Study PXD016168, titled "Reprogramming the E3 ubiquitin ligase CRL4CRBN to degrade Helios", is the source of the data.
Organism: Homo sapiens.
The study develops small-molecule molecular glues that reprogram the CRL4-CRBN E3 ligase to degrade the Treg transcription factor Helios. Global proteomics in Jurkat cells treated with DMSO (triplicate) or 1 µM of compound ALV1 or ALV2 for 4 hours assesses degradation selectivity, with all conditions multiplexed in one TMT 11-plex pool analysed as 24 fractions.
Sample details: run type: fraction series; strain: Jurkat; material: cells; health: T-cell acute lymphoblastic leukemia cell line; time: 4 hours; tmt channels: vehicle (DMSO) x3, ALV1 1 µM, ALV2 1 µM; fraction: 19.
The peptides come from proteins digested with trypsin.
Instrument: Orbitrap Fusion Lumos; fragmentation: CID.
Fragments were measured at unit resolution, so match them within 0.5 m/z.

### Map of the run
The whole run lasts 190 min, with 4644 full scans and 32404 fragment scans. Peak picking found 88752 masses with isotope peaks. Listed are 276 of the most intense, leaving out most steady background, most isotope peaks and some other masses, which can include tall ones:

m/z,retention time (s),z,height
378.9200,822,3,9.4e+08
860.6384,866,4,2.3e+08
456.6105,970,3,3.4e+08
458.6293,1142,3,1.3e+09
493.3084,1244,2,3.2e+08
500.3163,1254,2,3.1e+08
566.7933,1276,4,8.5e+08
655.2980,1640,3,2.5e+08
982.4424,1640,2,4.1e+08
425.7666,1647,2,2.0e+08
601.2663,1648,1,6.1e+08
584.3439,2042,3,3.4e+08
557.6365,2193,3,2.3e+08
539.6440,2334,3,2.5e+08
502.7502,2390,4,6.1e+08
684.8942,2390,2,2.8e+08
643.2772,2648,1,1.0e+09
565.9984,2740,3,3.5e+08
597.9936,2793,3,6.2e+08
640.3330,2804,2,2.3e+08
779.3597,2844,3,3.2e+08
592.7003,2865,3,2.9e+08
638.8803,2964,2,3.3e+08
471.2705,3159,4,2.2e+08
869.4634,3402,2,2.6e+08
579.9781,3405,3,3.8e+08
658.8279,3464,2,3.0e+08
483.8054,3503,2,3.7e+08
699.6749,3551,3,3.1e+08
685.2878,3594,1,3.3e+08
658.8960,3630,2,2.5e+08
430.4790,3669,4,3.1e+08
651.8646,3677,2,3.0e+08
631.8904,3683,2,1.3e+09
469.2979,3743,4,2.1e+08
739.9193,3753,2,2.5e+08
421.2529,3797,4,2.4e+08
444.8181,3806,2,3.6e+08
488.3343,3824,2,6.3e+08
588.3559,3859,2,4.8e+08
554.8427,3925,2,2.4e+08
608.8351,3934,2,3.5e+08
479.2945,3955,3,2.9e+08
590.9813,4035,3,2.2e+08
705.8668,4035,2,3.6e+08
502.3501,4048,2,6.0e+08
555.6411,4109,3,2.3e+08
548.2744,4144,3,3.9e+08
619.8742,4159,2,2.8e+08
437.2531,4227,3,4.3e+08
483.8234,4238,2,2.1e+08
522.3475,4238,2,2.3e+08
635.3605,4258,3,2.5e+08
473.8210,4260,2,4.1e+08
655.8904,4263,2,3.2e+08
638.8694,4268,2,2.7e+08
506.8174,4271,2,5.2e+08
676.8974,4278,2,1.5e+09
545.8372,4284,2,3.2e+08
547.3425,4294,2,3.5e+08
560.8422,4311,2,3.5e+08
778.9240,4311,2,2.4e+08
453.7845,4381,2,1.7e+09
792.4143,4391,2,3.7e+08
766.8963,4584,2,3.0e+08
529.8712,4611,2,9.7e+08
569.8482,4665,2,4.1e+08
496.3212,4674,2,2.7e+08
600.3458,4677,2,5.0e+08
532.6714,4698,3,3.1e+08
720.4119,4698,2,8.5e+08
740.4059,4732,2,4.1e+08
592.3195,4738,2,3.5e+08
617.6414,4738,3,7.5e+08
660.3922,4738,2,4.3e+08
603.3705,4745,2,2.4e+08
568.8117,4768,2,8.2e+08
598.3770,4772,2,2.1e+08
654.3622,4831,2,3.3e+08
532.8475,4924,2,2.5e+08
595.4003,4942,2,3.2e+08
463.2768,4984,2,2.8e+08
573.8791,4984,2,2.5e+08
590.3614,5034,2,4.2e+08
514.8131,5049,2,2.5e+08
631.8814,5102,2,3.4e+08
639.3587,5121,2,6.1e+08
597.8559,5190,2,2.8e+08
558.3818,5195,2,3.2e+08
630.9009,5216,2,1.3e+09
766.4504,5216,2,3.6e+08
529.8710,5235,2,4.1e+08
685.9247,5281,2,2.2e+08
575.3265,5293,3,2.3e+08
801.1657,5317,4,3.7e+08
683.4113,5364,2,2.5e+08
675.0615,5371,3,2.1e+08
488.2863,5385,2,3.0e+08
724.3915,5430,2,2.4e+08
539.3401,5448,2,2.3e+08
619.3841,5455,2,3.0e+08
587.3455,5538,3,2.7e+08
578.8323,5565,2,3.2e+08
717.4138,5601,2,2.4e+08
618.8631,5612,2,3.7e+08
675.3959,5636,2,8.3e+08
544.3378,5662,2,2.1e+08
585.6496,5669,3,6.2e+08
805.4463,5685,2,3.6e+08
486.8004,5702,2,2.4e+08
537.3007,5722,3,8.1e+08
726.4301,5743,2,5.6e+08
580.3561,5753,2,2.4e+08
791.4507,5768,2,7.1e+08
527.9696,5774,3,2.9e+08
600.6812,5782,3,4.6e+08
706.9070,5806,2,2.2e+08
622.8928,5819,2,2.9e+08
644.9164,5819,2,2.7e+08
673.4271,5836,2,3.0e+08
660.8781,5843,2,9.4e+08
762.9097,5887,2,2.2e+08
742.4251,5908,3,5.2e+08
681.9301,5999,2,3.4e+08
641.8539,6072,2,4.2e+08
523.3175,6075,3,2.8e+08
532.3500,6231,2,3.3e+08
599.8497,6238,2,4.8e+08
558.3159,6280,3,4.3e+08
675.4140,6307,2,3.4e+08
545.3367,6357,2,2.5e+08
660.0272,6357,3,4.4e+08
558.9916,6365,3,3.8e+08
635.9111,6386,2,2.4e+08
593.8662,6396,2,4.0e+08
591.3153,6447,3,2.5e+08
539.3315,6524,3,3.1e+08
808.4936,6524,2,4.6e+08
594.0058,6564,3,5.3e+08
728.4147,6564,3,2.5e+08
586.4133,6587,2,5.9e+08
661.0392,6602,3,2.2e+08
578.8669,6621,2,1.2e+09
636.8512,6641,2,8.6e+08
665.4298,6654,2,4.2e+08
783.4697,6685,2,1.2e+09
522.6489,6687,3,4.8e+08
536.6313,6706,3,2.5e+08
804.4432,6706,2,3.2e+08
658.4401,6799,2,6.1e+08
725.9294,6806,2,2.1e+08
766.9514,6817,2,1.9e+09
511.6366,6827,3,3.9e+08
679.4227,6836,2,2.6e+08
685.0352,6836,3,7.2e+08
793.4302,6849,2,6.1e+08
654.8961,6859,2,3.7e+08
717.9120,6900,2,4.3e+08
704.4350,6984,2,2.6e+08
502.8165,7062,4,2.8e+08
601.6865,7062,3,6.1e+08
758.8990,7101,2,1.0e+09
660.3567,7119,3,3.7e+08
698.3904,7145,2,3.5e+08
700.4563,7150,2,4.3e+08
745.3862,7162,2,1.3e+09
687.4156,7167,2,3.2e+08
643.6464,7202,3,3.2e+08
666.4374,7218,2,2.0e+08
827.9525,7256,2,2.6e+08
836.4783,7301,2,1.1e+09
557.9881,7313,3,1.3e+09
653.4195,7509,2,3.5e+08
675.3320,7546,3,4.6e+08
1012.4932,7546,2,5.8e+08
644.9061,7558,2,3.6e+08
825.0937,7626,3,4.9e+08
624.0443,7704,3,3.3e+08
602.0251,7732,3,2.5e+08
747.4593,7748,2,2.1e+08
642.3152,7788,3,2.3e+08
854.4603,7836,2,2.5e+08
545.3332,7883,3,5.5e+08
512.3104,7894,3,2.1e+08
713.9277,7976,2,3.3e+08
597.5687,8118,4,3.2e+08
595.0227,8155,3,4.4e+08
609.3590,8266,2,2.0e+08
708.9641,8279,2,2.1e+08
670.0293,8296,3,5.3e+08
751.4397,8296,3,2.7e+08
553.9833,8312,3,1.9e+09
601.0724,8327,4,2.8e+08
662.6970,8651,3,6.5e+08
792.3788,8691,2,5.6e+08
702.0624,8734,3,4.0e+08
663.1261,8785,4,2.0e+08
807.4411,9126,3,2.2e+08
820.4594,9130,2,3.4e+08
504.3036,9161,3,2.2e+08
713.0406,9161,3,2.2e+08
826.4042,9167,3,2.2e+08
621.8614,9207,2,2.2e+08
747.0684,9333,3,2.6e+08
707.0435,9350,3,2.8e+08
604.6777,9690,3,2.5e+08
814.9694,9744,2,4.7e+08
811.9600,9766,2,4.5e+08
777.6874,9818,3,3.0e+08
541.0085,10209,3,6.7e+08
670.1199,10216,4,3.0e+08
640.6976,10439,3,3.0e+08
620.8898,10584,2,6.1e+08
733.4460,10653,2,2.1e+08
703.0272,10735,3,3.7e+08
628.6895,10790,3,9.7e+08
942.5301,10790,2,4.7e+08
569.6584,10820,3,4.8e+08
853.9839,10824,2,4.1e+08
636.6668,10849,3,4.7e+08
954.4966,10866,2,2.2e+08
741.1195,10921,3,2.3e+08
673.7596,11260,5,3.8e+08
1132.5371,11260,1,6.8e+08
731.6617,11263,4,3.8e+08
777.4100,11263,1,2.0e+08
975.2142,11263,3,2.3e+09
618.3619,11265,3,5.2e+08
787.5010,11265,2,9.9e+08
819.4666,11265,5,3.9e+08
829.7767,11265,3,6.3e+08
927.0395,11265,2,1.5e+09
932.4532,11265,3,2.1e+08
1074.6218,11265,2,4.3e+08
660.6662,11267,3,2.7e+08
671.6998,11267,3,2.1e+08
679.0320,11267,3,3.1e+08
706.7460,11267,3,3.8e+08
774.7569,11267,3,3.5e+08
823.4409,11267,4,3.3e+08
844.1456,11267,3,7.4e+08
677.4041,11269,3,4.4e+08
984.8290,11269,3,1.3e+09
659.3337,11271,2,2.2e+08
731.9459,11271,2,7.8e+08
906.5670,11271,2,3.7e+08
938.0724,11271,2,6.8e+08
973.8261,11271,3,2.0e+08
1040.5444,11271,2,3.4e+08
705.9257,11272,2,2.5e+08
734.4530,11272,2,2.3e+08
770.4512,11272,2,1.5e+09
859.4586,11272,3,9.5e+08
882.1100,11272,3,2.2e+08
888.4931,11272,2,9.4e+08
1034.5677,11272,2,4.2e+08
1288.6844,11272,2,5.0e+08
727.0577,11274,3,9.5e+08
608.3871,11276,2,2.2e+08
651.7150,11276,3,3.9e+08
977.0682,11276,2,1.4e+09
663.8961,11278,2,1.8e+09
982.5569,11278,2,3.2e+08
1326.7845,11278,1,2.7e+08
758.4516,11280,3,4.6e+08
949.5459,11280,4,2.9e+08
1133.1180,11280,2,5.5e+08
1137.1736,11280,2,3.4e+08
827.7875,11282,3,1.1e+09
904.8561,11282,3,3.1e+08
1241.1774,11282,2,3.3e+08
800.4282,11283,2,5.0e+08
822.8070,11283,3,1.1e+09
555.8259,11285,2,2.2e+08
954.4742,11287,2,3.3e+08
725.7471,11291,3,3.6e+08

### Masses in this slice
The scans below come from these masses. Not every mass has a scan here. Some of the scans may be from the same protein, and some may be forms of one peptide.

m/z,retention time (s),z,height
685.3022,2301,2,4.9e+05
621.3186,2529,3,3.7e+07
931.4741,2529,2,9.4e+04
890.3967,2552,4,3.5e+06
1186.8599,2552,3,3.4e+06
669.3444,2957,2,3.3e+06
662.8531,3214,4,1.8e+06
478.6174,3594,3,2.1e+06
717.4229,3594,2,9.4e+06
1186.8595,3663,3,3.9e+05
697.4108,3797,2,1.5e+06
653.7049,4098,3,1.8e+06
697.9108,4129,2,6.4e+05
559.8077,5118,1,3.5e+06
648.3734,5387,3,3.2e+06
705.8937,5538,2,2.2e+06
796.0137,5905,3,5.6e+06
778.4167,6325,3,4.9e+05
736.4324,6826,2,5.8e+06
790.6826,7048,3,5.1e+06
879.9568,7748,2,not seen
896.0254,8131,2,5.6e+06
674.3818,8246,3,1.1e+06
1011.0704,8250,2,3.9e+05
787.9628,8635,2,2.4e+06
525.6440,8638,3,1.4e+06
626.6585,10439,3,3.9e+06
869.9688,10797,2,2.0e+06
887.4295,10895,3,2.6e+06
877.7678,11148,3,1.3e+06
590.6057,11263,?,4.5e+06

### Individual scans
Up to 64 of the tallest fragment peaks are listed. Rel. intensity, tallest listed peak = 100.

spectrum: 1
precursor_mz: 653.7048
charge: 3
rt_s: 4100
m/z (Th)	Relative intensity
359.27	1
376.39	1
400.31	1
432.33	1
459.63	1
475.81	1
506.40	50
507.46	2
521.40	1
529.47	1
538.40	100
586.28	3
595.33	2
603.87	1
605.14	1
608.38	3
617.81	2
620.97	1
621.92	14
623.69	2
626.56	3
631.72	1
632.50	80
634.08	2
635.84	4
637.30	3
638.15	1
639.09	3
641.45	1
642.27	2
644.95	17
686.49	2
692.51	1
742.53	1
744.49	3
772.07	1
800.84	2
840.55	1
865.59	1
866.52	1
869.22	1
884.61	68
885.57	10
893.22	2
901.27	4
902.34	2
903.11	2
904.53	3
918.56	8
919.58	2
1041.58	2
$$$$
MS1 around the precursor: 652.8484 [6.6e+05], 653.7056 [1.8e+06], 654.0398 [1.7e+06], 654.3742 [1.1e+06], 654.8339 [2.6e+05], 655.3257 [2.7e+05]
Sequence: [TMT6plex]-EM[Oxidation]K[TMT6plex]PDPTPLLTSR (very likely)
Protein: Activating signal cointegrator 1 complex subunit 2 (ASCC2, Q9H1I8)
Explained peaks:
y8: 884.61
b2 +[TMT6plex]-EM[Oxidation]: 506.40
b5(2+) +K[TMT6plex]PD: 538.40
b7(2+) +PT: 637.30
b12(2+): 893.22
b2+i: 507.46
y8+i: 885.57

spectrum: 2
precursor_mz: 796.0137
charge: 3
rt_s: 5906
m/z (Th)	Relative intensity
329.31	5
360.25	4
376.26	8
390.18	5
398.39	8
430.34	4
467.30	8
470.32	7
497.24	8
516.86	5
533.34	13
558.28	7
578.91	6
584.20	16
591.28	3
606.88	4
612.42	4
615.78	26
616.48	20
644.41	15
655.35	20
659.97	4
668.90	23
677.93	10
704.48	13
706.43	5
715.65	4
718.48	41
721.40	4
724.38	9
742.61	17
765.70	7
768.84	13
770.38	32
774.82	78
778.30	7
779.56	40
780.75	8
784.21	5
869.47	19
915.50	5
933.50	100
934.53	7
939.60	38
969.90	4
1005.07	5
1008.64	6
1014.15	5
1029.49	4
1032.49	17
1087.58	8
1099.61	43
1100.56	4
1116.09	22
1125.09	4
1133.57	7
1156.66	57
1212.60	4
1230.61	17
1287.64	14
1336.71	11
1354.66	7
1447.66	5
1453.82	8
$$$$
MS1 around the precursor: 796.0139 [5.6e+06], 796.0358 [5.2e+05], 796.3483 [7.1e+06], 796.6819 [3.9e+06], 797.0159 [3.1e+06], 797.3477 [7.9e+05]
Sequence: [TMT6plex]-VTWYC[Carbamidomethyl]C[Carbamidomethyl]GPTVYDASHM[Oxidation]GH (near certain)
Protein: Isoform 3 of Cysteine--tRNA ligase, cytoplasmic (CARS1, P49589-3) (or a close relative)
Explained peaks:
y3 +M[Oxidation]GH: 360.25
y4 +H: 497.24
y5 +S: 584.20
y6 +A: 655.35
y7 +D: 770.38
y8 +Y: 933.50
y8(2+): 467.30
y9 +V: 1032.49
y9(2+): 516.86
y10 +T: 1133.57
y11 +P: 1230.61
y11(2+): 615.78
y12 +G: 1287.64
y12(2+): 644.41
y13 +C[Carbamidomethyl]: 1447.66
y13(2+): 724.38
y17(2+): 1029.49
b1 +[TMT6plex]-V: 329.31
b2 +T: 430.34
b3 +W: 616.48
b4 +Y: 779.56
b5 +C[Carbamidomethyl]: 939.60
b6 +C[Carbamidomethyl]: 1099.61
b7 +G: 1156.66
b9 +PT: 1354.66
b9(2+): 677.93
b10 +V: 1453.82
b15(2+): 1014.15
b16(2+) +M[Oxidation]: 1087.58
b17(2+) +G: 1116.09
y8-18: 915.50
y10-18(2+): 558.28
y11-18: 1212.60
y11-18(2+): 606.88
b9-18: 1336.71
b9-18(2+): 668.90
b10-18(2+): 718.48
b15-18(2+): 1005.07
b4+i: 780.75
y8+i: 934.53
b6+i: 1100.56

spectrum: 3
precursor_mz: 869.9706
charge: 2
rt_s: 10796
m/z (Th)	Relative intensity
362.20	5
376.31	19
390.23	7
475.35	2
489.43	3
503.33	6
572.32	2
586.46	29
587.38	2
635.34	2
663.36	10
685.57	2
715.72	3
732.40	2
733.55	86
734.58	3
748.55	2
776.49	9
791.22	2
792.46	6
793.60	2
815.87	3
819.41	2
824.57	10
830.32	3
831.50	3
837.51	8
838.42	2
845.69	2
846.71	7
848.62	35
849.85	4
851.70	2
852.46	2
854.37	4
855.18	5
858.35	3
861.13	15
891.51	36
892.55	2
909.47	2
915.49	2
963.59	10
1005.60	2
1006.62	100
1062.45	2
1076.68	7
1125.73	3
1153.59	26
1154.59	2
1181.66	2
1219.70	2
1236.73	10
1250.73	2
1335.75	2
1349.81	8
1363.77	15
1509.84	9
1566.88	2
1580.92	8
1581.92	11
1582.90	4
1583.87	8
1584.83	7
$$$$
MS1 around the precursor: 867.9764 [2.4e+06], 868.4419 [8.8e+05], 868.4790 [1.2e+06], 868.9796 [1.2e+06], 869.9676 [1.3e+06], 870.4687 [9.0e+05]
Sequence: [TMT6plex]-C[Carbamidomethyl]LC[Carbamidomethyl]LDDFPIK[TMT6plex] (near certain)
Protein: Carnitine O-palmitoyltransferase 2, mitochondrial (CPT2, P23786)
Explained peaks:
y1 +K[TMT6plex]: 376.31
y2 +I: 489.43
y3 +P: 586.46
y4 +F: 733.55
y5 +D: 848.62
y6 +D: 963.59
y7 +L: 1076.68
y8 +C[Carbamidomethyl]: 1236.73
y9 +L: 1349.81
b1 +[TMT6plex]-C[Carbamidomethyl]: 390.23
b2 +L: 503.33
b3 +C[Carbamidomethyl]: 663.36
b4 +L: 776.49
b5 +D: 891.51
b6 +D: 1006.62
b7 +F: 1153.59
b8 +P: 1250.73
b9 +I: 1363.77
y5-17: 831.50
y8-17: 1219.70
a1: 362.20
a2: 475.35
a3: 635.34
a9: 1335.75
prec-18(2+): 861.13
y3+i: 587.38
y4+i: 734.58
b5+i: 892.55
b7+i: 1154.59

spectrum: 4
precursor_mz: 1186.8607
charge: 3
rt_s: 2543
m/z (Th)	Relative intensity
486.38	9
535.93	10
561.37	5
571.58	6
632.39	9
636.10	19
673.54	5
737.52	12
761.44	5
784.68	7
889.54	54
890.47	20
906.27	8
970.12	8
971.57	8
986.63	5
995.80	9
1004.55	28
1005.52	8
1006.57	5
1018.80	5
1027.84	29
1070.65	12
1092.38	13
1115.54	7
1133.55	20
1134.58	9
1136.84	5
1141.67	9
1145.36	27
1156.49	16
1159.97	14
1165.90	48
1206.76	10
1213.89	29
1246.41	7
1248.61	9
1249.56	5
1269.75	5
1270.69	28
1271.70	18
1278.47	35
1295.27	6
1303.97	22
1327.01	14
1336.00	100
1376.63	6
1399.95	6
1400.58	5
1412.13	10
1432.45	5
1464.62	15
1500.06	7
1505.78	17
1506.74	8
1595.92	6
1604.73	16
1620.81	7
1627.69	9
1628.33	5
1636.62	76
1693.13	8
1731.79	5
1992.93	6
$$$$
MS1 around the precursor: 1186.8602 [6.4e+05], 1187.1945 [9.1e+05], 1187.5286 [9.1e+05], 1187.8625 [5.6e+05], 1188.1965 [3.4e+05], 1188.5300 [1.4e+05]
Sequence: [TMT6plex]-TAM[Oxidation]STPHVAEPAENEQDEQDEN[Deamidated]GAEASADLR (very likely)
Protein: Moesin (MSN, P26038)
Explained peaks:
y5: 561.37
y6 +A: 632.39
y7 +E: 761.44
y9 +GA: 889.54
y10 +N[Deamidated]: 1004.55
y11 +E: 1133.55
y12 +D: 1248.61
y13 +Q: 1376.63
y15 +DE: 1620.81
y21(2+): 1145.36
b5: 737.52
b7 +PH: 971.57
b7(2+): 486.38
b8 +V: 1070.65
b8(2+): 535.93
b9 +A: 1141.67
b9(2+): 571.58
b10 +E: 1270.69
b10(2+): 636.10
b13(2+) +PAE: 784.68
b15(2+) +NE: 906.27
b16(2+) +Q: 970.12
b17(2+) +D: 1027.84
b18(2+) +E: 1092.38
b19(2+) +Q: 1156.49
b20(2+) +D: 1213.89
b21(2+) +E: 1278.47
b22(2+) +N[Deamidated]: 1336.00
b24(2+) +GA: 1399.95
b25(2+) +E: 1464.62
b26(2+) +A: 1500.06
b29(2+) +SAD: 1636.62
b30(2+) +L: 1693.13
y10-18: 986.63
y11-18: 1115.54
y16-17: 1731.79
y14 or y28(2+): 1505.78
y9+i: 890.47
y10+i: 1005.52
y11+i: 1134.58
y12+i: 1249.56
b10+i: 1271.70

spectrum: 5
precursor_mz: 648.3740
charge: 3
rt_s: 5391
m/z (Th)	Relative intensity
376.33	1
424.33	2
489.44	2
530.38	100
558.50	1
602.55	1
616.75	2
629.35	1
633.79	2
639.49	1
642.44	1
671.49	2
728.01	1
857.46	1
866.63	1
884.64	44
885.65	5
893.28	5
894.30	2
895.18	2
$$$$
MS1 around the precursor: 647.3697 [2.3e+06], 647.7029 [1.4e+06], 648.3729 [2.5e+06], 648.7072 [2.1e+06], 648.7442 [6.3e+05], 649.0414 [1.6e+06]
Sequence: [TMT6plex]-EMK[TMT6plex]PDPTPLLTSR (very likely)
Protein: Activating signal cointegrator 1 complex subunit 2 (ASCC2, Q9H1I8)
Explained peaks:
y8: 884.64
b3(2+) +[TMT6plex]-EMK[TMT6plex]: 424.33
b5(2+) +PD: 530.38
y8+i: 885.65

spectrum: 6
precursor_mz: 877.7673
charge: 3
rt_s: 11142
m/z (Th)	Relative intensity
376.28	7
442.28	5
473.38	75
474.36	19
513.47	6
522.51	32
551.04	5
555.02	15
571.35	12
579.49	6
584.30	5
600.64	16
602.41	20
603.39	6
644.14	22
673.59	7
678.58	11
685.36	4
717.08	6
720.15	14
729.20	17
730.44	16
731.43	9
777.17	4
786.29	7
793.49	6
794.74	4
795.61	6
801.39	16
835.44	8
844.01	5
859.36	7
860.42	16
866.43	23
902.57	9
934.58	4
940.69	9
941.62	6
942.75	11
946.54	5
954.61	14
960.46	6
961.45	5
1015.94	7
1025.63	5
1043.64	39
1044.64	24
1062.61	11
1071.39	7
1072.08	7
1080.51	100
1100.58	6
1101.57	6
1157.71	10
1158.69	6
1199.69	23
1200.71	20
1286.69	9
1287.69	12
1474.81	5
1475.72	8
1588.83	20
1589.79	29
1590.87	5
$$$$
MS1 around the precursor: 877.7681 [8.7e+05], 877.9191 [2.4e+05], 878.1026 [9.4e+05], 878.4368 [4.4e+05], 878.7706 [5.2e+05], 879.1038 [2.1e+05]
Sequence: [TMT6plex]-IMGFDFC[Carbamidomethyl]VSSTNPSEQEPK[TMT6plex] (near certain)
Protein: SCY1-like protein 2 (SCYL2, Q6P3W7)
Explained peaks:
y1 +K[TMT6plex]: 376.28
y2 +P: 473.38
y3 +E: 602.41
y6 +SEQ: 946.54
y7 +P: 1043.64
y7(2+): 522.51
y8 +N: 1157.71
y8(2+): 579.49
y10(2+) +ST: 673.59
y11(2+) +S: 717.08
b5: 793.49
b6 +F: 940.69
b7 +C[Carbamidomethyl]: 1100.58
b8 +V: 1199.69
b9 +S: 1286.69
b9(2+): 644.14
b11 +ST: 1474.81
b12 +N: 1588.83
y7-18: 1025.63
b11-18(2+): 729.20
b15-18(2+): 942.75
b10-18(2+) or b4: 678.58
y3+i: 603.39
b6+i: 941.62
y7+i: 1044.64
y8+i: 1158.69
b8+i: 1200.71

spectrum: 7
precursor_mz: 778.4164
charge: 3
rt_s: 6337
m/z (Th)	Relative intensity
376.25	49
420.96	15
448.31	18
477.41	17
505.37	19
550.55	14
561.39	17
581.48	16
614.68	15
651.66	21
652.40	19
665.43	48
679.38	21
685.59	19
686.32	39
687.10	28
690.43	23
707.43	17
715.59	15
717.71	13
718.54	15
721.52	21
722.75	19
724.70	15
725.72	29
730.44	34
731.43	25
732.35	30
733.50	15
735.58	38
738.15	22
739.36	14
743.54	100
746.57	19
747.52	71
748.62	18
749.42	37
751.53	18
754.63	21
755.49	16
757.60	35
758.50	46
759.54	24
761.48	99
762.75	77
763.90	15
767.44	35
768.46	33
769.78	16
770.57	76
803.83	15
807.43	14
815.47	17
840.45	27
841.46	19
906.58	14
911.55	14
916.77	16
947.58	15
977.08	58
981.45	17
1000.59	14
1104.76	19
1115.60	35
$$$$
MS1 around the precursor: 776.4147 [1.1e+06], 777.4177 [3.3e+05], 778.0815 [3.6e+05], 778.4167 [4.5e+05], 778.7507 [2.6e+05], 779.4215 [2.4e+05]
Sequence: unknown

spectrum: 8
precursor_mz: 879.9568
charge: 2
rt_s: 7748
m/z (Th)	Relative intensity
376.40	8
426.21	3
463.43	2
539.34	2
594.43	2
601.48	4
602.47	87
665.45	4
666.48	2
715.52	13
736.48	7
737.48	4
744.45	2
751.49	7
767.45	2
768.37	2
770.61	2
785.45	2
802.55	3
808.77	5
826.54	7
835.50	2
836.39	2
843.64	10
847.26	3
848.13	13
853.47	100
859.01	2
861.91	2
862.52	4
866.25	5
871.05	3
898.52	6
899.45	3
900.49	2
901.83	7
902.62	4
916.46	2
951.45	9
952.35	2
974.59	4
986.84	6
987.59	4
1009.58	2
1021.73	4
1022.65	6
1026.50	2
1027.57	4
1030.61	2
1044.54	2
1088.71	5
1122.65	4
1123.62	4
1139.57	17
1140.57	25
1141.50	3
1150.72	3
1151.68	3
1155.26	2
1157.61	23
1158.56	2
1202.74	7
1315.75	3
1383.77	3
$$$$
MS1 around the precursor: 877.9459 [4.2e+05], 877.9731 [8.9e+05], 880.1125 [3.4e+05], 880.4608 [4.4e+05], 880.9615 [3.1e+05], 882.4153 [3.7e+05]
Sequence: EQWLNNMQIPEK[TMT6plex] (near certain)
Protein: Spectrin beta chain, non-erythrocytic 1 (SPTBN1, Q01082)
Explained peaks:
y1 +K[TMT6plex]: 376.40
y3 +PE: 602.47
y4 +I: 715.52
y5 +Q: 843.64
y6 +M: 974.59
y7 +N: 1088.71
y8 +N: 1202.74
y9 +L: 1315.75
y10(2+) +W: 751.49
b6: 785.45
b7 +M: 916.46
b8 +Q: 1044.54
b9 +I: 1157.61
b11 +PE: 1383.77
y5-17: 826.54
b3-18: 426.21
b4-18: 539.34
b6-18: 767.45
b6-17: 768.37
b7-18: 898.52
b8-18: 1026.50
b8-17: 1027.57
b9-18: 1139.57
b9-17: 1140.57
prec-18(2+): 871.05
b9-17+i: 1141.50
b9+i: 1158.56

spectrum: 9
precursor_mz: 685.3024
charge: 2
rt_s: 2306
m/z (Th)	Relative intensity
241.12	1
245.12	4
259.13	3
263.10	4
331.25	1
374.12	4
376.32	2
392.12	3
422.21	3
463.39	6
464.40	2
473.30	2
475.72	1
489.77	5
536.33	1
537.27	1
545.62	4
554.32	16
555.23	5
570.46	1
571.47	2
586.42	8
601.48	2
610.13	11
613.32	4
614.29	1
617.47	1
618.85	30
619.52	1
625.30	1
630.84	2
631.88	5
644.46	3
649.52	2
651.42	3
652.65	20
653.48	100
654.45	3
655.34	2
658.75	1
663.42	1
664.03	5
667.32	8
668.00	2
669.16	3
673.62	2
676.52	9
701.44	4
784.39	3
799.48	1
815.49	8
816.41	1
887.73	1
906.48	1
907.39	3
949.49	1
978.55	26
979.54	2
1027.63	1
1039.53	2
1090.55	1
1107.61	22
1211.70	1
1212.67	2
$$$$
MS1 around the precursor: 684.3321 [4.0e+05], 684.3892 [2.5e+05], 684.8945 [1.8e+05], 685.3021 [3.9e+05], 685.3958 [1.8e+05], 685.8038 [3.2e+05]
Sequence: [TMT6plex]-NEIDNYEED (near certain)
Protein: Spectrin beta chain, non-erythrocytic 1 (SPTBN1, Q01082)
Explained peaks:
y2 +ED: 263.10
y3 +E: 392.12
y5 +NY: 669.16
y6 +D: 784.39
b2 +[TMT6plex]-NE: 473.30
b3 +I: 586.42
b4 +D: 701.44
b5 +N: 815.49
b6 +Y: 978.55
b7 +E: 1107.61
y2-18: 245.12
y3-18: 374.12
y5-18: 651.42
prec-18(2+): 676.52
b5+i: 816.41
b6+i: 979.54

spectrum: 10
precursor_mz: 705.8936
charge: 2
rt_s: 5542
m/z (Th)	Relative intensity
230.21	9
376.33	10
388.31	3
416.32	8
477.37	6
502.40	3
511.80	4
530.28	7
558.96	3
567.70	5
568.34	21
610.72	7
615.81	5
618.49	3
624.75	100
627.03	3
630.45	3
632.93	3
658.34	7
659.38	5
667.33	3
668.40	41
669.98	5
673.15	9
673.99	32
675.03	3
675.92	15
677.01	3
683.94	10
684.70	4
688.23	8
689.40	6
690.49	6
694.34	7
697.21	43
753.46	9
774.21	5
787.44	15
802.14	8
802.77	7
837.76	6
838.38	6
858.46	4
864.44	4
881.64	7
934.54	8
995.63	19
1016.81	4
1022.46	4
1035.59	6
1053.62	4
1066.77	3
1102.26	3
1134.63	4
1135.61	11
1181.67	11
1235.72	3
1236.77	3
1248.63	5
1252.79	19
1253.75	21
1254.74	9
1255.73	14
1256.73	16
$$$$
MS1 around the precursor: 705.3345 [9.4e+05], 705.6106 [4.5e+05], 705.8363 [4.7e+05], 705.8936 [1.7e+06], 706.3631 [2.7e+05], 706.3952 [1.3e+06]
Sequence: [TMT6plex]-WNQEFTK[TMT6plex] (near certain)
Protein: Endoribonuclease Dicer (DICER1, Q9UPY3)
Explained peaks:
y1 +K[TMT6plex]: 376.33
y2 +T: 477.37
y4 +EF: 753.46
y5 +Q: 881.64
y6 +N: 995.63
b1 +[TMT6plex]-W: 416.32
b2 +N: 530.28
b3 +Q: 658.34
b4 +E: 787.44
b5 +F: 934.54
b6 +T: 1035.59
y5-17: 864.44
a1: 388.31
a2: 502.40
a3: 630.45
prec-18(2+): 697.21

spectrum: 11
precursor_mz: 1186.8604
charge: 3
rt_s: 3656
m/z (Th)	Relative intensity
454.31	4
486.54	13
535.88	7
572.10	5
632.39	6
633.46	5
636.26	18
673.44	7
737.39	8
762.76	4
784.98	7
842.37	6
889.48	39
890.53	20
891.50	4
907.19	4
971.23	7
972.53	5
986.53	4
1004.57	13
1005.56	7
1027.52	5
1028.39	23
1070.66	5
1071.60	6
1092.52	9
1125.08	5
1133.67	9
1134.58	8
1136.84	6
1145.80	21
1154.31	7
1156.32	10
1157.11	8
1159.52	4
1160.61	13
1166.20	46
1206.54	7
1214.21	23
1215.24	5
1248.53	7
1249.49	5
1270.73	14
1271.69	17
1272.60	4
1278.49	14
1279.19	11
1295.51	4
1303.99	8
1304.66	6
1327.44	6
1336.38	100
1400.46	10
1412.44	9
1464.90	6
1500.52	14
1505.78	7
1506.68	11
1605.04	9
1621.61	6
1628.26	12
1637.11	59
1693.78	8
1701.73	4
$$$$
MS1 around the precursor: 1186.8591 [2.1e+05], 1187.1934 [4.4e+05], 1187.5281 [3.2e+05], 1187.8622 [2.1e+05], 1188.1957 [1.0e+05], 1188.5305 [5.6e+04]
Same precursor as scan 4, but 19 min later. The peaks in common include scan 4's b17(2+), b19(2+), b21(2+), y6, y9, y10, y11 and y12.
Sequence: [TMT6plex]-TAM[Oxidation]STPHVAEPAENEQDEQDEN[Deamidated]GAEASADLR (very likely)
Protein: Moesin (MSN, P26038)
Explained peaks:
y6: 632.39
y9 +GAE: 889.48
y10 +N[Deamidated]: 1004.57
y11 +E: 1133.67
y12 +D: 1248.53
b5: 737.39
b7(2+) +PH: 486.54
b8 +V: 1070.66
b8(2+): 535.88
b10 +AE: 1270.73
b17(2+): 1027.52
b19(2+) +EQ: 1156.32
b21(2+) +DE: 1278.49
y10-18: 986.53
b4 or b10(2+): 636.26
y9+i: 890.53
y10+i: 1005.56
y11+i: 1134.58
y12+i: 1249.49

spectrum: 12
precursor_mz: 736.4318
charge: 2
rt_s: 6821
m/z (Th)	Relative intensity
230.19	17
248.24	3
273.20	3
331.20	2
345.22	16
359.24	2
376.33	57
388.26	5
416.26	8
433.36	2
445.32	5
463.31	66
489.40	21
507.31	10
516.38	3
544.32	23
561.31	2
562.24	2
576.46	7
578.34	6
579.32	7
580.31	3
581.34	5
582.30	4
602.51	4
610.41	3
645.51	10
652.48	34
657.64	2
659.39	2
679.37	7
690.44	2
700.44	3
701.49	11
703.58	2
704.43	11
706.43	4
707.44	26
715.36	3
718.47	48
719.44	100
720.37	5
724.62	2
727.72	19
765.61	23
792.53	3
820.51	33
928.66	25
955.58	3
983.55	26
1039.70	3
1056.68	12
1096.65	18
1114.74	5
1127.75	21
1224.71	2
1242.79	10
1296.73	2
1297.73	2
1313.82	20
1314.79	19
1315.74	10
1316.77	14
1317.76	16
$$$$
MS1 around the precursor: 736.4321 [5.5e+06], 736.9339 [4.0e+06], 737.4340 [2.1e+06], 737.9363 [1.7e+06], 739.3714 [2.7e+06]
Sequence: [TMT6plex]-DAQYLYLK[TMT6plex] (near certain)
Protein: tRNA wybutosine-synthesizing protein 5 (TYW5, A2RUC4)
Explained peaks:
y1 +K[TMT6plex]: 376.33
y2 +L: 489.40
y3 +Y: 652.48
y4 +L: 765.61
y5 +Y: 928.66
y6 +Q: 1056.68
y7 +A: 1127.75
b1 +[TMT6plex]-D: 345.22
b2 +A: 416.26
b3 +Q: 544.32
b4 +Y: 707.44
b5 +L: 820.51
b6 +Y: 983.55
b7 +L: 1096.65
y1-17: 359.24
y6-17: 1039.70
b4-17: 690.44
a2: 388.26
a3: 516.38
a4: 679.37
a5: 792.53
a6: 955.58
prec-18(2+): 727.72

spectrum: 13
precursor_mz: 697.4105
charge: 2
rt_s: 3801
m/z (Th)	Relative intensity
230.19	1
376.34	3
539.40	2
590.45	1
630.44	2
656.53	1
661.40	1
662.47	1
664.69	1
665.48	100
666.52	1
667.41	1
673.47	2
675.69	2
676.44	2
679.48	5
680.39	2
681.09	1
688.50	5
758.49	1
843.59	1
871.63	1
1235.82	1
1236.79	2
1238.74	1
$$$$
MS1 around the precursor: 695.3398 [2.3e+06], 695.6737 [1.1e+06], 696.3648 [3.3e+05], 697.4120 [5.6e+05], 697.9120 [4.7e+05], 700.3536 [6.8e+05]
Sequence: [TMT6plex]-GTLEQIM[Oxidation]K[TMT6plex] (very likely)
Protein: MAP/microtubule affinity-regulating kinase 3 (MARK3, P27448) (or a close relative)
Explained peaks:
y1 +K[TMT6plex]: 376.34
b4: 630.44
b5 +Q: 758.49
b6 +I: 871.63
prec-18(2+): 688.50

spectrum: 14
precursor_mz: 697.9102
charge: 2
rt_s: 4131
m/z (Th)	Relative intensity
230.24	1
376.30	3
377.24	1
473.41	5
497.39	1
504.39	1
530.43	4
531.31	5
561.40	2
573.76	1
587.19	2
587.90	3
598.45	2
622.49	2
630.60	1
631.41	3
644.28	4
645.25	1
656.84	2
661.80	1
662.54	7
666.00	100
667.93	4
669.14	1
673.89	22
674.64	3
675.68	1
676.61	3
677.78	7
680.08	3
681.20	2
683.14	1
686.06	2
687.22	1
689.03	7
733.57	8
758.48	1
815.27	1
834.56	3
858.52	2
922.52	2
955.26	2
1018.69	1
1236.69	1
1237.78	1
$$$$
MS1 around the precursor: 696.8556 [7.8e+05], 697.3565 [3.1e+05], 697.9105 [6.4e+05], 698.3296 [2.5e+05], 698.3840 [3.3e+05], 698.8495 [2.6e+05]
Sequence: [TMT6plex]-M[Oxidation]ALTPYPK[TMT6plex] (very likely)
Protein: Spatacsin (SPG11, Q96JI7)
Explained peaks:
y1 +K[TMT6plex]: 376.30
y2 +P: 473.41
y4 +PY: 733.57
y5 +T: 834.56
b3 +[TMT6plex]-M[Oxidation]AL: 561.40
b4 +T: 662.54
b6 +PY: 922.52
b4-18: 644.28
prec-18(2+): 689.03
b4-18+i: 645.25

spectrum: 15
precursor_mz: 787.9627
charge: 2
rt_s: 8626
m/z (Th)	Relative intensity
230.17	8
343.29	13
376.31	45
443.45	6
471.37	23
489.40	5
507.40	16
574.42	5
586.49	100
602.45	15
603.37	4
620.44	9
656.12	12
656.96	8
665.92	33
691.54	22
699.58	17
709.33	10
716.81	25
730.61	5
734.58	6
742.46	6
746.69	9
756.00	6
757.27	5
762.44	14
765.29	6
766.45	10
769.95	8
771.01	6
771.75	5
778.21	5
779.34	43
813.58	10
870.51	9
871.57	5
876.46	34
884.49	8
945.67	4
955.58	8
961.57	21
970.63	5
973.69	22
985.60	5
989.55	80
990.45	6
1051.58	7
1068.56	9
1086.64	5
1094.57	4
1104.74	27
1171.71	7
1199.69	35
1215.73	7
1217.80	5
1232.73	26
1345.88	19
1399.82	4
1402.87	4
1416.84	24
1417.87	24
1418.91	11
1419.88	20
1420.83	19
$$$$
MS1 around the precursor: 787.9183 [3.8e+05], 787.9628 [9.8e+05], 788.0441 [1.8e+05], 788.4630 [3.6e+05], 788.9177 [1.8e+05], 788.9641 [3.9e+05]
Sequence: [TMT6plex]-LQMC[Carbamidomethyl]NLPIK[TMT6plex] (near certain)
Protein: Metaxin-2 (MTX2, O75431)
Explained peaks:
y1 +K[TMT6plex]: 376.31
y2 +I: 489.40
y3 +P: 586.49
y4 +L: 699.58
y5 +N: 813.58
y6 +C[Carbamidomethyl]: 973.69
y7 +M: 1104.74
y8 +Q: 1232.73
b1 +[TMT6plex]-L: 343.29
b2 +Q: 471.37
b3 +M: 602.45
b4 +C[Carbamidomethyl]: 762.44
b5 +N: 876.46
b6 +L: 989.55
b7 +P: 1086.64
b8 +I: 1199.69
y6-18: 955.58
y8-17: 1215.73
b7-18: 1068.56
a2: 443.45
a3: 574.42
a6: 961.57
a8: 1171.71
prec-18(2+): 779.34
b3+i: 603.37
b6+i: 990.45

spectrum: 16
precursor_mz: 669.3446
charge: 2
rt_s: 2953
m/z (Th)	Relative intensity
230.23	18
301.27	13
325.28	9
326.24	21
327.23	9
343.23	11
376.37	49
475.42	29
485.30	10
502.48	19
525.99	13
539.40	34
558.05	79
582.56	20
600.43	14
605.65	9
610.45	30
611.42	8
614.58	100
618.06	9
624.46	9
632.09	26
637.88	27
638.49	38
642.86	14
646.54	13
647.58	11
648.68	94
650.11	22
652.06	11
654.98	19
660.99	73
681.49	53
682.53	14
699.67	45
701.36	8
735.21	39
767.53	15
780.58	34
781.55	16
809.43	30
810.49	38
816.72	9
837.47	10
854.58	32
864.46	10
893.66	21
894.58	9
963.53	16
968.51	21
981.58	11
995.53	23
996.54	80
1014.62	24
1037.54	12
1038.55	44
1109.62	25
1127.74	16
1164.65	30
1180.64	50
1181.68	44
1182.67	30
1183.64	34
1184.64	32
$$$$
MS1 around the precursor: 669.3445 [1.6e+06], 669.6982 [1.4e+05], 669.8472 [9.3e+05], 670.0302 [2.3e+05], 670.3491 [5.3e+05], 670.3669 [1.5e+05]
Sequence: [TMT6plex]-AGGSGSYWPAR (very likely)
Protein: Structure-specific endonuclease subunit MUS81 (MUS81, Q96NY9)
Explained peaks:
y3 +PAR: 343.23
y10: 1037.54
b1 +[TMT6plex]-A: 301.27
b4 +GGS: 502.48
b7 +GSY: 809.43
b8 +W: 995.53
y3-18: 325.28
y3-17: 326.24
y9-17: 963.53

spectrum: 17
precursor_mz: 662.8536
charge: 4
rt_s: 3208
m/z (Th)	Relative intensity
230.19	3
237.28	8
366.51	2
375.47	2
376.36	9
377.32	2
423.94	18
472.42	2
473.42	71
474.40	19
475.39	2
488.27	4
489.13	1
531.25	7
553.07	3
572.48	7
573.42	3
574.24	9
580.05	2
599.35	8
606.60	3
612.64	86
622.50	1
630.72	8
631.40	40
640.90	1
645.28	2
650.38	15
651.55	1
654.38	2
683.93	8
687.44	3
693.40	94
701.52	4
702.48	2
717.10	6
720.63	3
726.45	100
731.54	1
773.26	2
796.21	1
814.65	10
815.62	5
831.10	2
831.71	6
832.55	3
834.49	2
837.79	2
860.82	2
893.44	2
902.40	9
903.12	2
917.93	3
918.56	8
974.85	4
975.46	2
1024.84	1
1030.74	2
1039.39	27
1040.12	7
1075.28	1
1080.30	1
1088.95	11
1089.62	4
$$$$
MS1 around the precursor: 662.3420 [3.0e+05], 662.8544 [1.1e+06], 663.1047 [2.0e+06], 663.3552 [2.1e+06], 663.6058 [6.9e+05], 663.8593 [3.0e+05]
Sequence: [TMT6plex]-RSEEDEEK[TMT6plex]EEDIEVPK[TMT6plex] (near certain)
Protein: Endoribonuclease Dicer (DICER1, Q9UPY3)
Explained peaks:
y1 +K[TMT6plex]: 376.36
y3 +VP: 572.48
y4 +E: 701.52
y5 +I: 814.65
y11(2+): 902.40
b5(2+): 423.94
b6 +E: 975.46
b10(3+): 574.24
b11(2+) +D: 917.93
b11(3+): 612.64
b12(3+) +I: 650.38
b13(2+) +E: 1039.39
b13(3+): 693.40
y2 or b2: 473.42
y14(3+) or b14(3+): 726.45
y14(2+) or b14(2+): 1088.95
y1+i: 377.32
y3+i: 573.42
y4+i: 702.48
y5+i: 815.62

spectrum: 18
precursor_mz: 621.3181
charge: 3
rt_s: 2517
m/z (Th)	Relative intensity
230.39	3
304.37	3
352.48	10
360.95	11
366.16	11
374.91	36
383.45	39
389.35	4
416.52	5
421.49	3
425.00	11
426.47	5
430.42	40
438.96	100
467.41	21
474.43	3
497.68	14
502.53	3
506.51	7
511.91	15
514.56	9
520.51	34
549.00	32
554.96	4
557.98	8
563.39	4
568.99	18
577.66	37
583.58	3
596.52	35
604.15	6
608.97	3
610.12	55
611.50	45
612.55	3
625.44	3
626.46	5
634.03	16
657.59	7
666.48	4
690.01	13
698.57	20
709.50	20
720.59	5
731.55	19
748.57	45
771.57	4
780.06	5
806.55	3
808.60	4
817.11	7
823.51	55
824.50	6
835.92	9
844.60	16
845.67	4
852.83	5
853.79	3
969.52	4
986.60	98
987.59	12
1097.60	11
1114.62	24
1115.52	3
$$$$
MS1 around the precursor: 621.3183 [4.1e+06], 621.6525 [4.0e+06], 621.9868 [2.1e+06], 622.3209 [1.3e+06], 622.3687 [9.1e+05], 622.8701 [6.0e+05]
Sequence: [TMT6plex]-PVANHQYNIEYER (near certain)
Protein: General transcription factor IIF subunit 2 (GTF2F2, P13984)
Explained peaks:
y2 +ER: 304.37
y3 +Y: 467.41
y4 +E: 596.52
y5 +I: 709.50
y6 +N: 823.51
y7 +Y: 986.60
y8 +Q: 1114.62
y8(2+): 557.98
y9(2+) +H: 626.46
b2 +[TMT6plex]-PV: 426.47
b4 +AN: 611.50
b5 +H: 748.57
b5(2+): 374.91
b6(2+) +Q: 438.96
b7(2+) +Y: 520.51
b8(2+) +N: 577.66
b9(2+) +I: 634.03
b10(2+) +E: 698.57
b11(2+) +Y: 780.06
b12(2+) +E: 844.60
y7-17: 969.52
y8-17: 1097.60
y8-18(2+): 549.00
b5-17: 731.55
a5: 720.59
b4+i: 612.55
y6+i: 824.50
y7+i: 987.59
y8+i: 1115.52

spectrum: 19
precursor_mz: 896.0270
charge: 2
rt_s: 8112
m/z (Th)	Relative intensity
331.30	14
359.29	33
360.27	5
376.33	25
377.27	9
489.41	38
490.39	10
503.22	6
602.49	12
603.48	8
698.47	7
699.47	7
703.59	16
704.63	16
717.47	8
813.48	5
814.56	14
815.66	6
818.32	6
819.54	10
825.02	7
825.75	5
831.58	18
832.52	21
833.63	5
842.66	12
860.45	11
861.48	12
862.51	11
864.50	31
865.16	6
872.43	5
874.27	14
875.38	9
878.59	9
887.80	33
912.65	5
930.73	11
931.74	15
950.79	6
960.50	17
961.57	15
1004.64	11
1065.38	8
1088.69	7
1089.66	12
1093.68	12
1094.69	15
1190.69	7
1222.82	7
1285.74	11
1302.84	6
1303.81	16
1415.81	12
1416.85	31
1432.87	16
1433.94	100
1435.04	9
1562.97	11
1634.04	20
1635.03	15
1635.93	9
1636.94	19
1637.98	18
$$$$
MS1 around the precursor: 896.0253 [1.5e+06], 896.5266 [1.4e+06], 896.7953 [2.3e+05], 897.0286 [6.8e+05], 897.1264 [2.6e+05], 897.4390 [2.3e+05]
Sequence: [TMT6plex]-EPNQYVQTILK[TMT6plex] (near certain)
Protein: Ral GTPase-activating protein subunit beta (RALGAPB, Q86X10)
Explained peaks:
y1 +K[TMT6plex]: 376.33
y2 +L: 489.41
y3 +I: 602.49
y4 +T: 703.59
y5 +Q: 831.58
y6 +V: 930.73
y7 +Y: 1093.68
y10 +PNQ: 1432.87
b1 +[TMT6plex]-E: 359.29
b4 +PNQ: 698.47
b5 +Y: 861.48
b6 +V: 960.50
b7 +Q: 1088.69
b9 +TI: 1302.84
b10 +L: 1415.81
y5-18: 813.48
y5-17: 814.56
y6-18: 912.65
b9-17: 1285.74
a1: 331.30
b1+i: 360.27
y2+i: 490.39
y5-17+i: 815.66

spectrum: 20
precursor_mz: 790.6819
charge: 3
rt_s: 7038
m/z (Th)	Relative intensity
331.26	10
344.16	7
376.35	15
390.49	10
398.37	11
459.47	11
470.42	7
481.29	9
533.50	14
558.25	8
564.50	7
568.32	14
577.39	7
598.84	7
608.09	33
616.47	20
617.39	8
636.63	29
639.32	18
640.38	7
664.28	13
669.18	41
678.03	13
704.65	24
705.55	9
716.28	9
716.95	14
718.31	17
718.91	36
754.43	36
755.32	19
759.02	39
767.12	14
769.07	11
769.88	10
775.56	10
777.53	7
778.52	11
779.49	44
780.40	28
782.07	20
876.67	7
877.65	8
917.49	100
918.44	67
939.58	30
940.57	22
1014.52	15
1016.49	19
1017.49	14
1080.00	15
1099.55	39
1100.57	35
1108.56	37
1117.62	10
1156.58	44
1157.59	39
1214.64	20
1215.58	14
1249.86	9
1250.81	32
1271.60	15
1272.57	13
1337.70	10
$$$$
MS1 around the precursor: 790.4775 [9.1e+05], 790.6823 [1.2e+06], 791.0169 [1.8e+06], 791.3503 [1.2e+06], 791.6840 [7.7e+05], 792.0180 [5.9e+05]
Compared with scan 2, the neutral mass is about 16.00 Da lighter. Recurring here: scan 2's b3, b4, b5, b6, b7 and b9(2+). Shifted by that mass: scan 2's y3 to 344.16, y4 to 481.29, y5 to 568.32, y6 to 639.32, y7 to 754.43.
Sequence: [TMT6plex]-VTWYC[Carbamidomethyl]C[Carbamidomethyl]GPTVYDASHMGH (near certain)
Protein: Isoform 3 of Cysteine--tRNA ligase, cytoplasmic (CARS1, P49589-3) (or a close relative)
Explained peaks:
y3 +MGH: 344.16
y4 +H: 481.29
y5 +S: 568.32
y6 +A: 639.32
y7 +D: 754.43
y8 +Y: 917.49
y8(2+): 459.47
y9 +V: 1016.49
y10 +T: 1117.62
y11 +P: 1214.64
y11(2+): 608.09
y12 +G: 1271.60
y12(2+): 636.63
y13(2+) +C[Carbamidomethyl]: 716.28
b3 +[TMT6plex]-VTW: 616.47
b4 +Y: 779.49
b4(2+): 390.49
b5 +C[Carbamidomethyl]: 939.58
b5(2+): 470.42
b6 +C[Carbamidomethyl]: 1099.55
b7 +G: 1156.58
b9(2+) +PT: 678.03
y11-18(2+): 598.84
b9-18(2+): 669.18
b3+i: 617.39
y6+i: 640.38
y7+i: 755.32
b4+i: 780.40
y8+i: 918.44
b5+i: 940.57
y9+i: 1017.49
b7+i: 1157.59
y11+i: 1215.58
y12+i: 1272.57

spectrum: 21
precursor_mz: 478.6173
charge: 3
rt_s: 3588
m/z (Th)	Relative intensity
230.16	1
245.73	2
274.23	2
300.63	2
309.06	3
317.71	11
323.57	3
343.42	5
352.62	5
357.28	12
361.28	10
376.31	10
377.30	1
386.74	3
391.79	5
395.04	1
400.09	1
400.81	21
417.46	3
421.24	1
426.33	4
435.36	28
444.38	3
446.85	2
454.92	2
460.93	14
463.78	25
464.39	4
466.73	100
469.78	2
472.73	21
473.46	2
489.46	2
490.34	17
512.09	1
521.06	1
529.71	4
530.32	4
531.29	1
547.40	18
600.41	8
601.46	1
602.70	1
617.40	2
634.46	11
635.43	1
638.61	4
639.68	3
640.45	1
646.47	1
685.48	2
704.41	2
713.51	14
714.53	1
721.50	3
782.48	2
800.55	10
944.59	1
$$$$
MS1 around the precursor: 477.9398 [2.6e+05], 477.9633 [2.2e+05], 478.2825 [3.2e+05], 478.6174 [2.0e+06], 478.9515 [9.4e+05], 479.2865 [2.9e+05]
Sequence: [TMT6plex]-LEQLSSGNK[TMT6plex] (near certain)
Protein: CCAAT/enhancer-binding protein zeta (CEBPZ, Q03701)
Explained peaks:
y1 +K[TMT6plex]: 376.31
y2 +N: 490.34
y3 +G: 547.40
y3(2+): 274.23
y4 +S: 634.46
y4(2+): 317.71
y5 +S: 721.50
y5(2+): 361.28
b1 +[TMT6plex]-L: 343.42
b3 +EQ: 600.41
b4 +L: 713.51
b4(2+): 357.28
b5 +S: 800.55
b5(2+): 400.81
y4-17: 617.40
b5-18: 782.48
b5-18(2+): 391.79
b6-18(2+): 435.36
b7-18(2+): 463.78
y1+i: 377.30
b3+i: 601.46
y4+i: 635.43
b4+i: 714.53

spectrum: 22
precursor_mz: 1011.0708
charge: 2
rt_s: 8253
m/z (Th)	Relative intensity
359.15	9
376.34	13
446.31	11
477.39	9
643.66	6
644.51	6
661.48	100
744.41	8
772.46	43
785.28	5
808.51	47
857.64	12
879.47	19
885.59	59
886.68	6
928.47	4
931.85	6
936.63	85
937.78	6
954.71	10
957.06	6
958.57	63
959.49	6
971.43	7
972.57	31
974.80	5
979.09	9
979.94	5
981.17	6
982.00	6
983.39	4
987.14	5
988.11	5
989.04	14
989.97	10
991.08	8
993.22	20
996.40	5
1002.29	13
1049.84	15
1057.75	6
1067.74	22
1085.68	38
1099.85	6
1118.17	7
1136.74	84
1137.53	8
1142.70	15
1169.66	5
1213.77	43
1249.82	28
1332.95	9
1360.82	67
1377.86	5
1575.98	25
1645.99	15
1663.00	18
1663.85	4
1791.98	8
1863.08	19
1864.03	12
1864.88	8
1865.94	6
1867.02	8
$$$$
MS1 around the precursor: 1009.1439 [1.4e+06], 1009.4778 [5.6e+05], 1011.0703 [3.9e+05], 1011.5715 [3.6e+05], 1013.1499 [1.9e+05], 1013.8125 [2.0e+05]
Sequence: [TMT6plex]-ESPTQISIGAFPSTK[TMT6plex] (near certain)
Protein: Protein TASOR 2 (TASOR2, Q5VWN6)
Explained peaks:
y1 +K[TMT6plex]: 376.34
y2 +T: 477.39
y4 +PS: 661.48
y5 +F: 808.51
y6 +A: 879.47
y7 +G: 936.63
y8 +I: 1049.84
y9 +S: 1136.74
y10 +I: 1249.82
y11 +Q: 1377.86
y13 +PT: 1575.98
y14 +S: 1663.00
b1 +[TMT6plex]-E: 359.15
b2 +S: 446.31
b5 +PTQ: 772.46
b6 +I: 885.59
b7 +S: 972.57
b8 +I: 1085.68
b9 +G: 1142.70
b10 +A: 1213.77
b11 +F: 1360.82
b14 +PST: 1645.99
b7-18: 954.71
b8-18: 1067.74
a5: 744.41
a6: 857.64
a8: 1057.75
prec-18(2+): 1002.29
b6+i: 886.68
y7+i: 937.78
y14+i: 1663.85

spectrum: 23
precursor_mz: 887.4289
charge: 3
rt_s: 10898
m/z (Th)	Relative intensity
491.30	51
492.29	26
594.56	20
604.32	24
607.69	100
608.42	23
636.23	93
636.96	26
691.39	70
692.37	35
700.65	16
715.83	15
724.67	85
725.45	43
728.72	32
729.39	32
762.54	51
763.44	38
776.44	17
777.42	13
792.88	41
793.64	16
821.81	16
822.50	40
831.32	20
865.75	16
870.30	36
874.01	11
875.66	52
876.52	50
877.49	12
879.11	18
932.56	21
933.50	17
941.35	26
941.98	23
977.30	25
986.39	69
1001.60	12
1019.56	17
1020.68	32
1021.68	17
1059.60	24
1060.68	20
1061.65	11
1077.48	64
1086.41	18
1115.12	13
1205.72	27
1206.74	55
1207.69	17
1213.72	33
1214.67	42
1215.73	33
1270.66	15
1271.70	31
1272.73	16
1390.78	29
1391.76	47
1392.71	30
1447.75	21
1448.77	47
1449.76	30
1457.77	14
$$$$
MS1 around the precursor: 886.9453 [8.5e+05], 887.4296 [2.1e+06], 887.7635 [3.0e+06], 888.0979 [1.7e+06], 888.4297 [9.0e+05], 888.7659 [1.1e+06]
Sequence: [TMT6plex]-WC[Carbamidomethyl]AEVGSWGQGPGPSIASLGSDGR (near certain)
Protein: Integrator complex assembly factor WDR73 (WDR73, Q6P4I2)
Explained peaks:
y5: 491.30
y6 +L: 604.32
y7 +S: 691.39
y8 +A: 762.54
y9 +I: 875.66
y11 +PS: 1059.60
y13 +PG: 1213.72
y13(2+): 607.69
y14 +G: 1270.66
y14(2+): 636.23
y16(2+) +GQ: 728.72
y17(2+) +W: 821.81
b4: 776.44
b6 +VG: 932.56
b7 +S: 1019.56
b8 +W: 1205.72
b10 +GQ: 1390.78
b11 +G: 1447.75
b7-18: 1001.60
b16-18(2+): 941.35
y7+i: 692.37

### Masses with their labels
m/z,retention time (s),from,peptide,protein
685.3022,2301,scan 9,[TMT6plex]-NEIDNYEED,SPTBN1
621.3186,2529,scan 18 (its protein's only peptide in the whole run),[TMT6plex]-PVANHQYNIEYER,GTF2F2 (rests on one peptide)
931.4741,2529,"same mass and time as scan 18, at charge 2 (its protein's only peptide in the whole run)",[TMT6plex]-PVANHQYNIEYER,GTF2F2 (rests on one peptide)
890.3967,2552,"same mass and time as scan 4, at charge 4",[TMT6plex]-TAM[Oxidation]STPHVAEPAENEQDEQDEN[Deamidated]GAEASADLR,MSN
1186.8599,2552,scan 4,[TMT6plex]-TAM[Oxidation]STPHVAEPAENEQDEQDEN[Deamidated]GAEASADLR,MSN
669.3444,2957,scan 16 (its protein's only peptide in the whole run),[TMT6plex]-AGGSGSYWPAR,MUS81 (rests on one peptide)
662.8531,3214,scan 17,[TMT6plex]-RSEEDEEK[TMT6plex]EEDIEVPK[TMT6plex],DICER1
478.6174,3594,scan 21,[TMT6plex]-LEQLSSGNK[TMT6plex],CEBPZ
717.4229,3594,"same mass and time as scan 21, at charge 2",[TMT6plex]-LEQLSSGNK[TMT6plex],CEBPZ
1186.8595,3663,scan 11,[TMT6plex]-TAM[Oxidation]STPHVAEPAENEQDEQDEN[Deamidated]GAEASADLR,MSN
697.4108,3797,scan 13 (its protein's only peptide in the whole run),[TMT6plex]-GTLEQIM[Oxidation]K[TMT6plex],MARK3 (or a close relative) (rests on one peptide)
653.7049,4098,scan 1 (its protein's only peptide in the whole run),[TMT6plex]-EM[Oxidation]K[TMT6plex]PDPTPLLTSR,ASCC2 (rests on one peptide)
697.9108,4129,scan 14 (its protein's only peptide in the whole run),[TMT6plex]-M[Oxidation]ALTPYPK[TMT6plex],SPG11 (rests on one peptide)
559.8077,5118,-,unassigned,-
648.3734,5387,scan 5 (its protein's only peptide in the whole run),[TMT6plex]-EMK[TMT6plex]PDPTPLLTSR,ASCC2 (rests on one peptide)
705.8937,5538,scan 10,[TMT6plex]-WNQEFTK[TMT6plex],DICER1
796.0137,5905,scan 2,[TMT6plex]-VTWYC[Carbamidomethyl]C[Carbamidomethyl]GPTVYDASHM[Oxidation]GH,CARS1 (or a close relative)
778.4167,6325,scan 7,unassigned,-
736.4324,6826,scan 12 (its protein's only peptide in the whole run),[TMT6plex]-DAQYLYLK[TMT6plex],TYW5 (rests on one peptide)
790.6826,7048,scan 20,[TMT6plex]-VTWYC[Carbamidomethyl]C[Carbamidomethyl]GPTVYDASHMGH,CARS1 (or a close relative)
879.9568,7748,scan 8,EQWLNNMQIPEK[TMT6plex],SPTBN1
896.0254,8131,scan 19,[TMT6plex]-EPNQYVQTILK[TMT6plex],RALGAPB
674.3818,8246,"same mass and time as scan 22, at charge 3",[TMT6plex]-ESPTQISIGAFPSTK[TMT6plex],TASOR2
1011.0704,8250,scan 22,[TMT6plex]-ESPTQISIGAFPSTK[TMT6plex],TASOR2
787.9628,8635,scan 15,[TMT6plex]-LQMC[Carbamidomethyl]NLPIK[TMT6plex],MTX2
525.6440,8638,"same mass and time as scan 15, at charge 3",[TMT6plex]-LQMC[Carbamidomethyl]NLPIK[TMT6plex],MTX2
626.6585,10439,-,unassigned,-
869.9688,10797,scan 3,[TMT6plex]-C[Carbamidomethyl]LC[Carbamidomethyl]LDDFPIK[TMT6plex],CPT2
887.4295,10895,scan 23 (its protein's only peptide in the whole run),[TMT6plex]-WC[Carbamidomethyl]AEVGSWGQGPGPSIASLGSDGR,WDR73 (rests on one peptide)
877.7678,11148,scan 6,[TMT6plex]-IMGFDFC[Carbamidomethyl]VSSTNPSEQEPK[TMT6plex],SCYL2
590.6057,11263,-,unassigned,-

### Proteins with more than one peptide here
- Scans 8 and 9: 2 peptides of Spectrin beta chain, non-erythrocytic 1 (SPTBN1, Q01082). These scans cover residues 869-880 and 1109-1117 of its 2364 residues.
- Scans 10 and 17: 2 peptides of Endoribonuclease Dicer (DICER1, Q9UPY3). These scans cover residues 138-144 and 1791-1806 of its 1922 residues.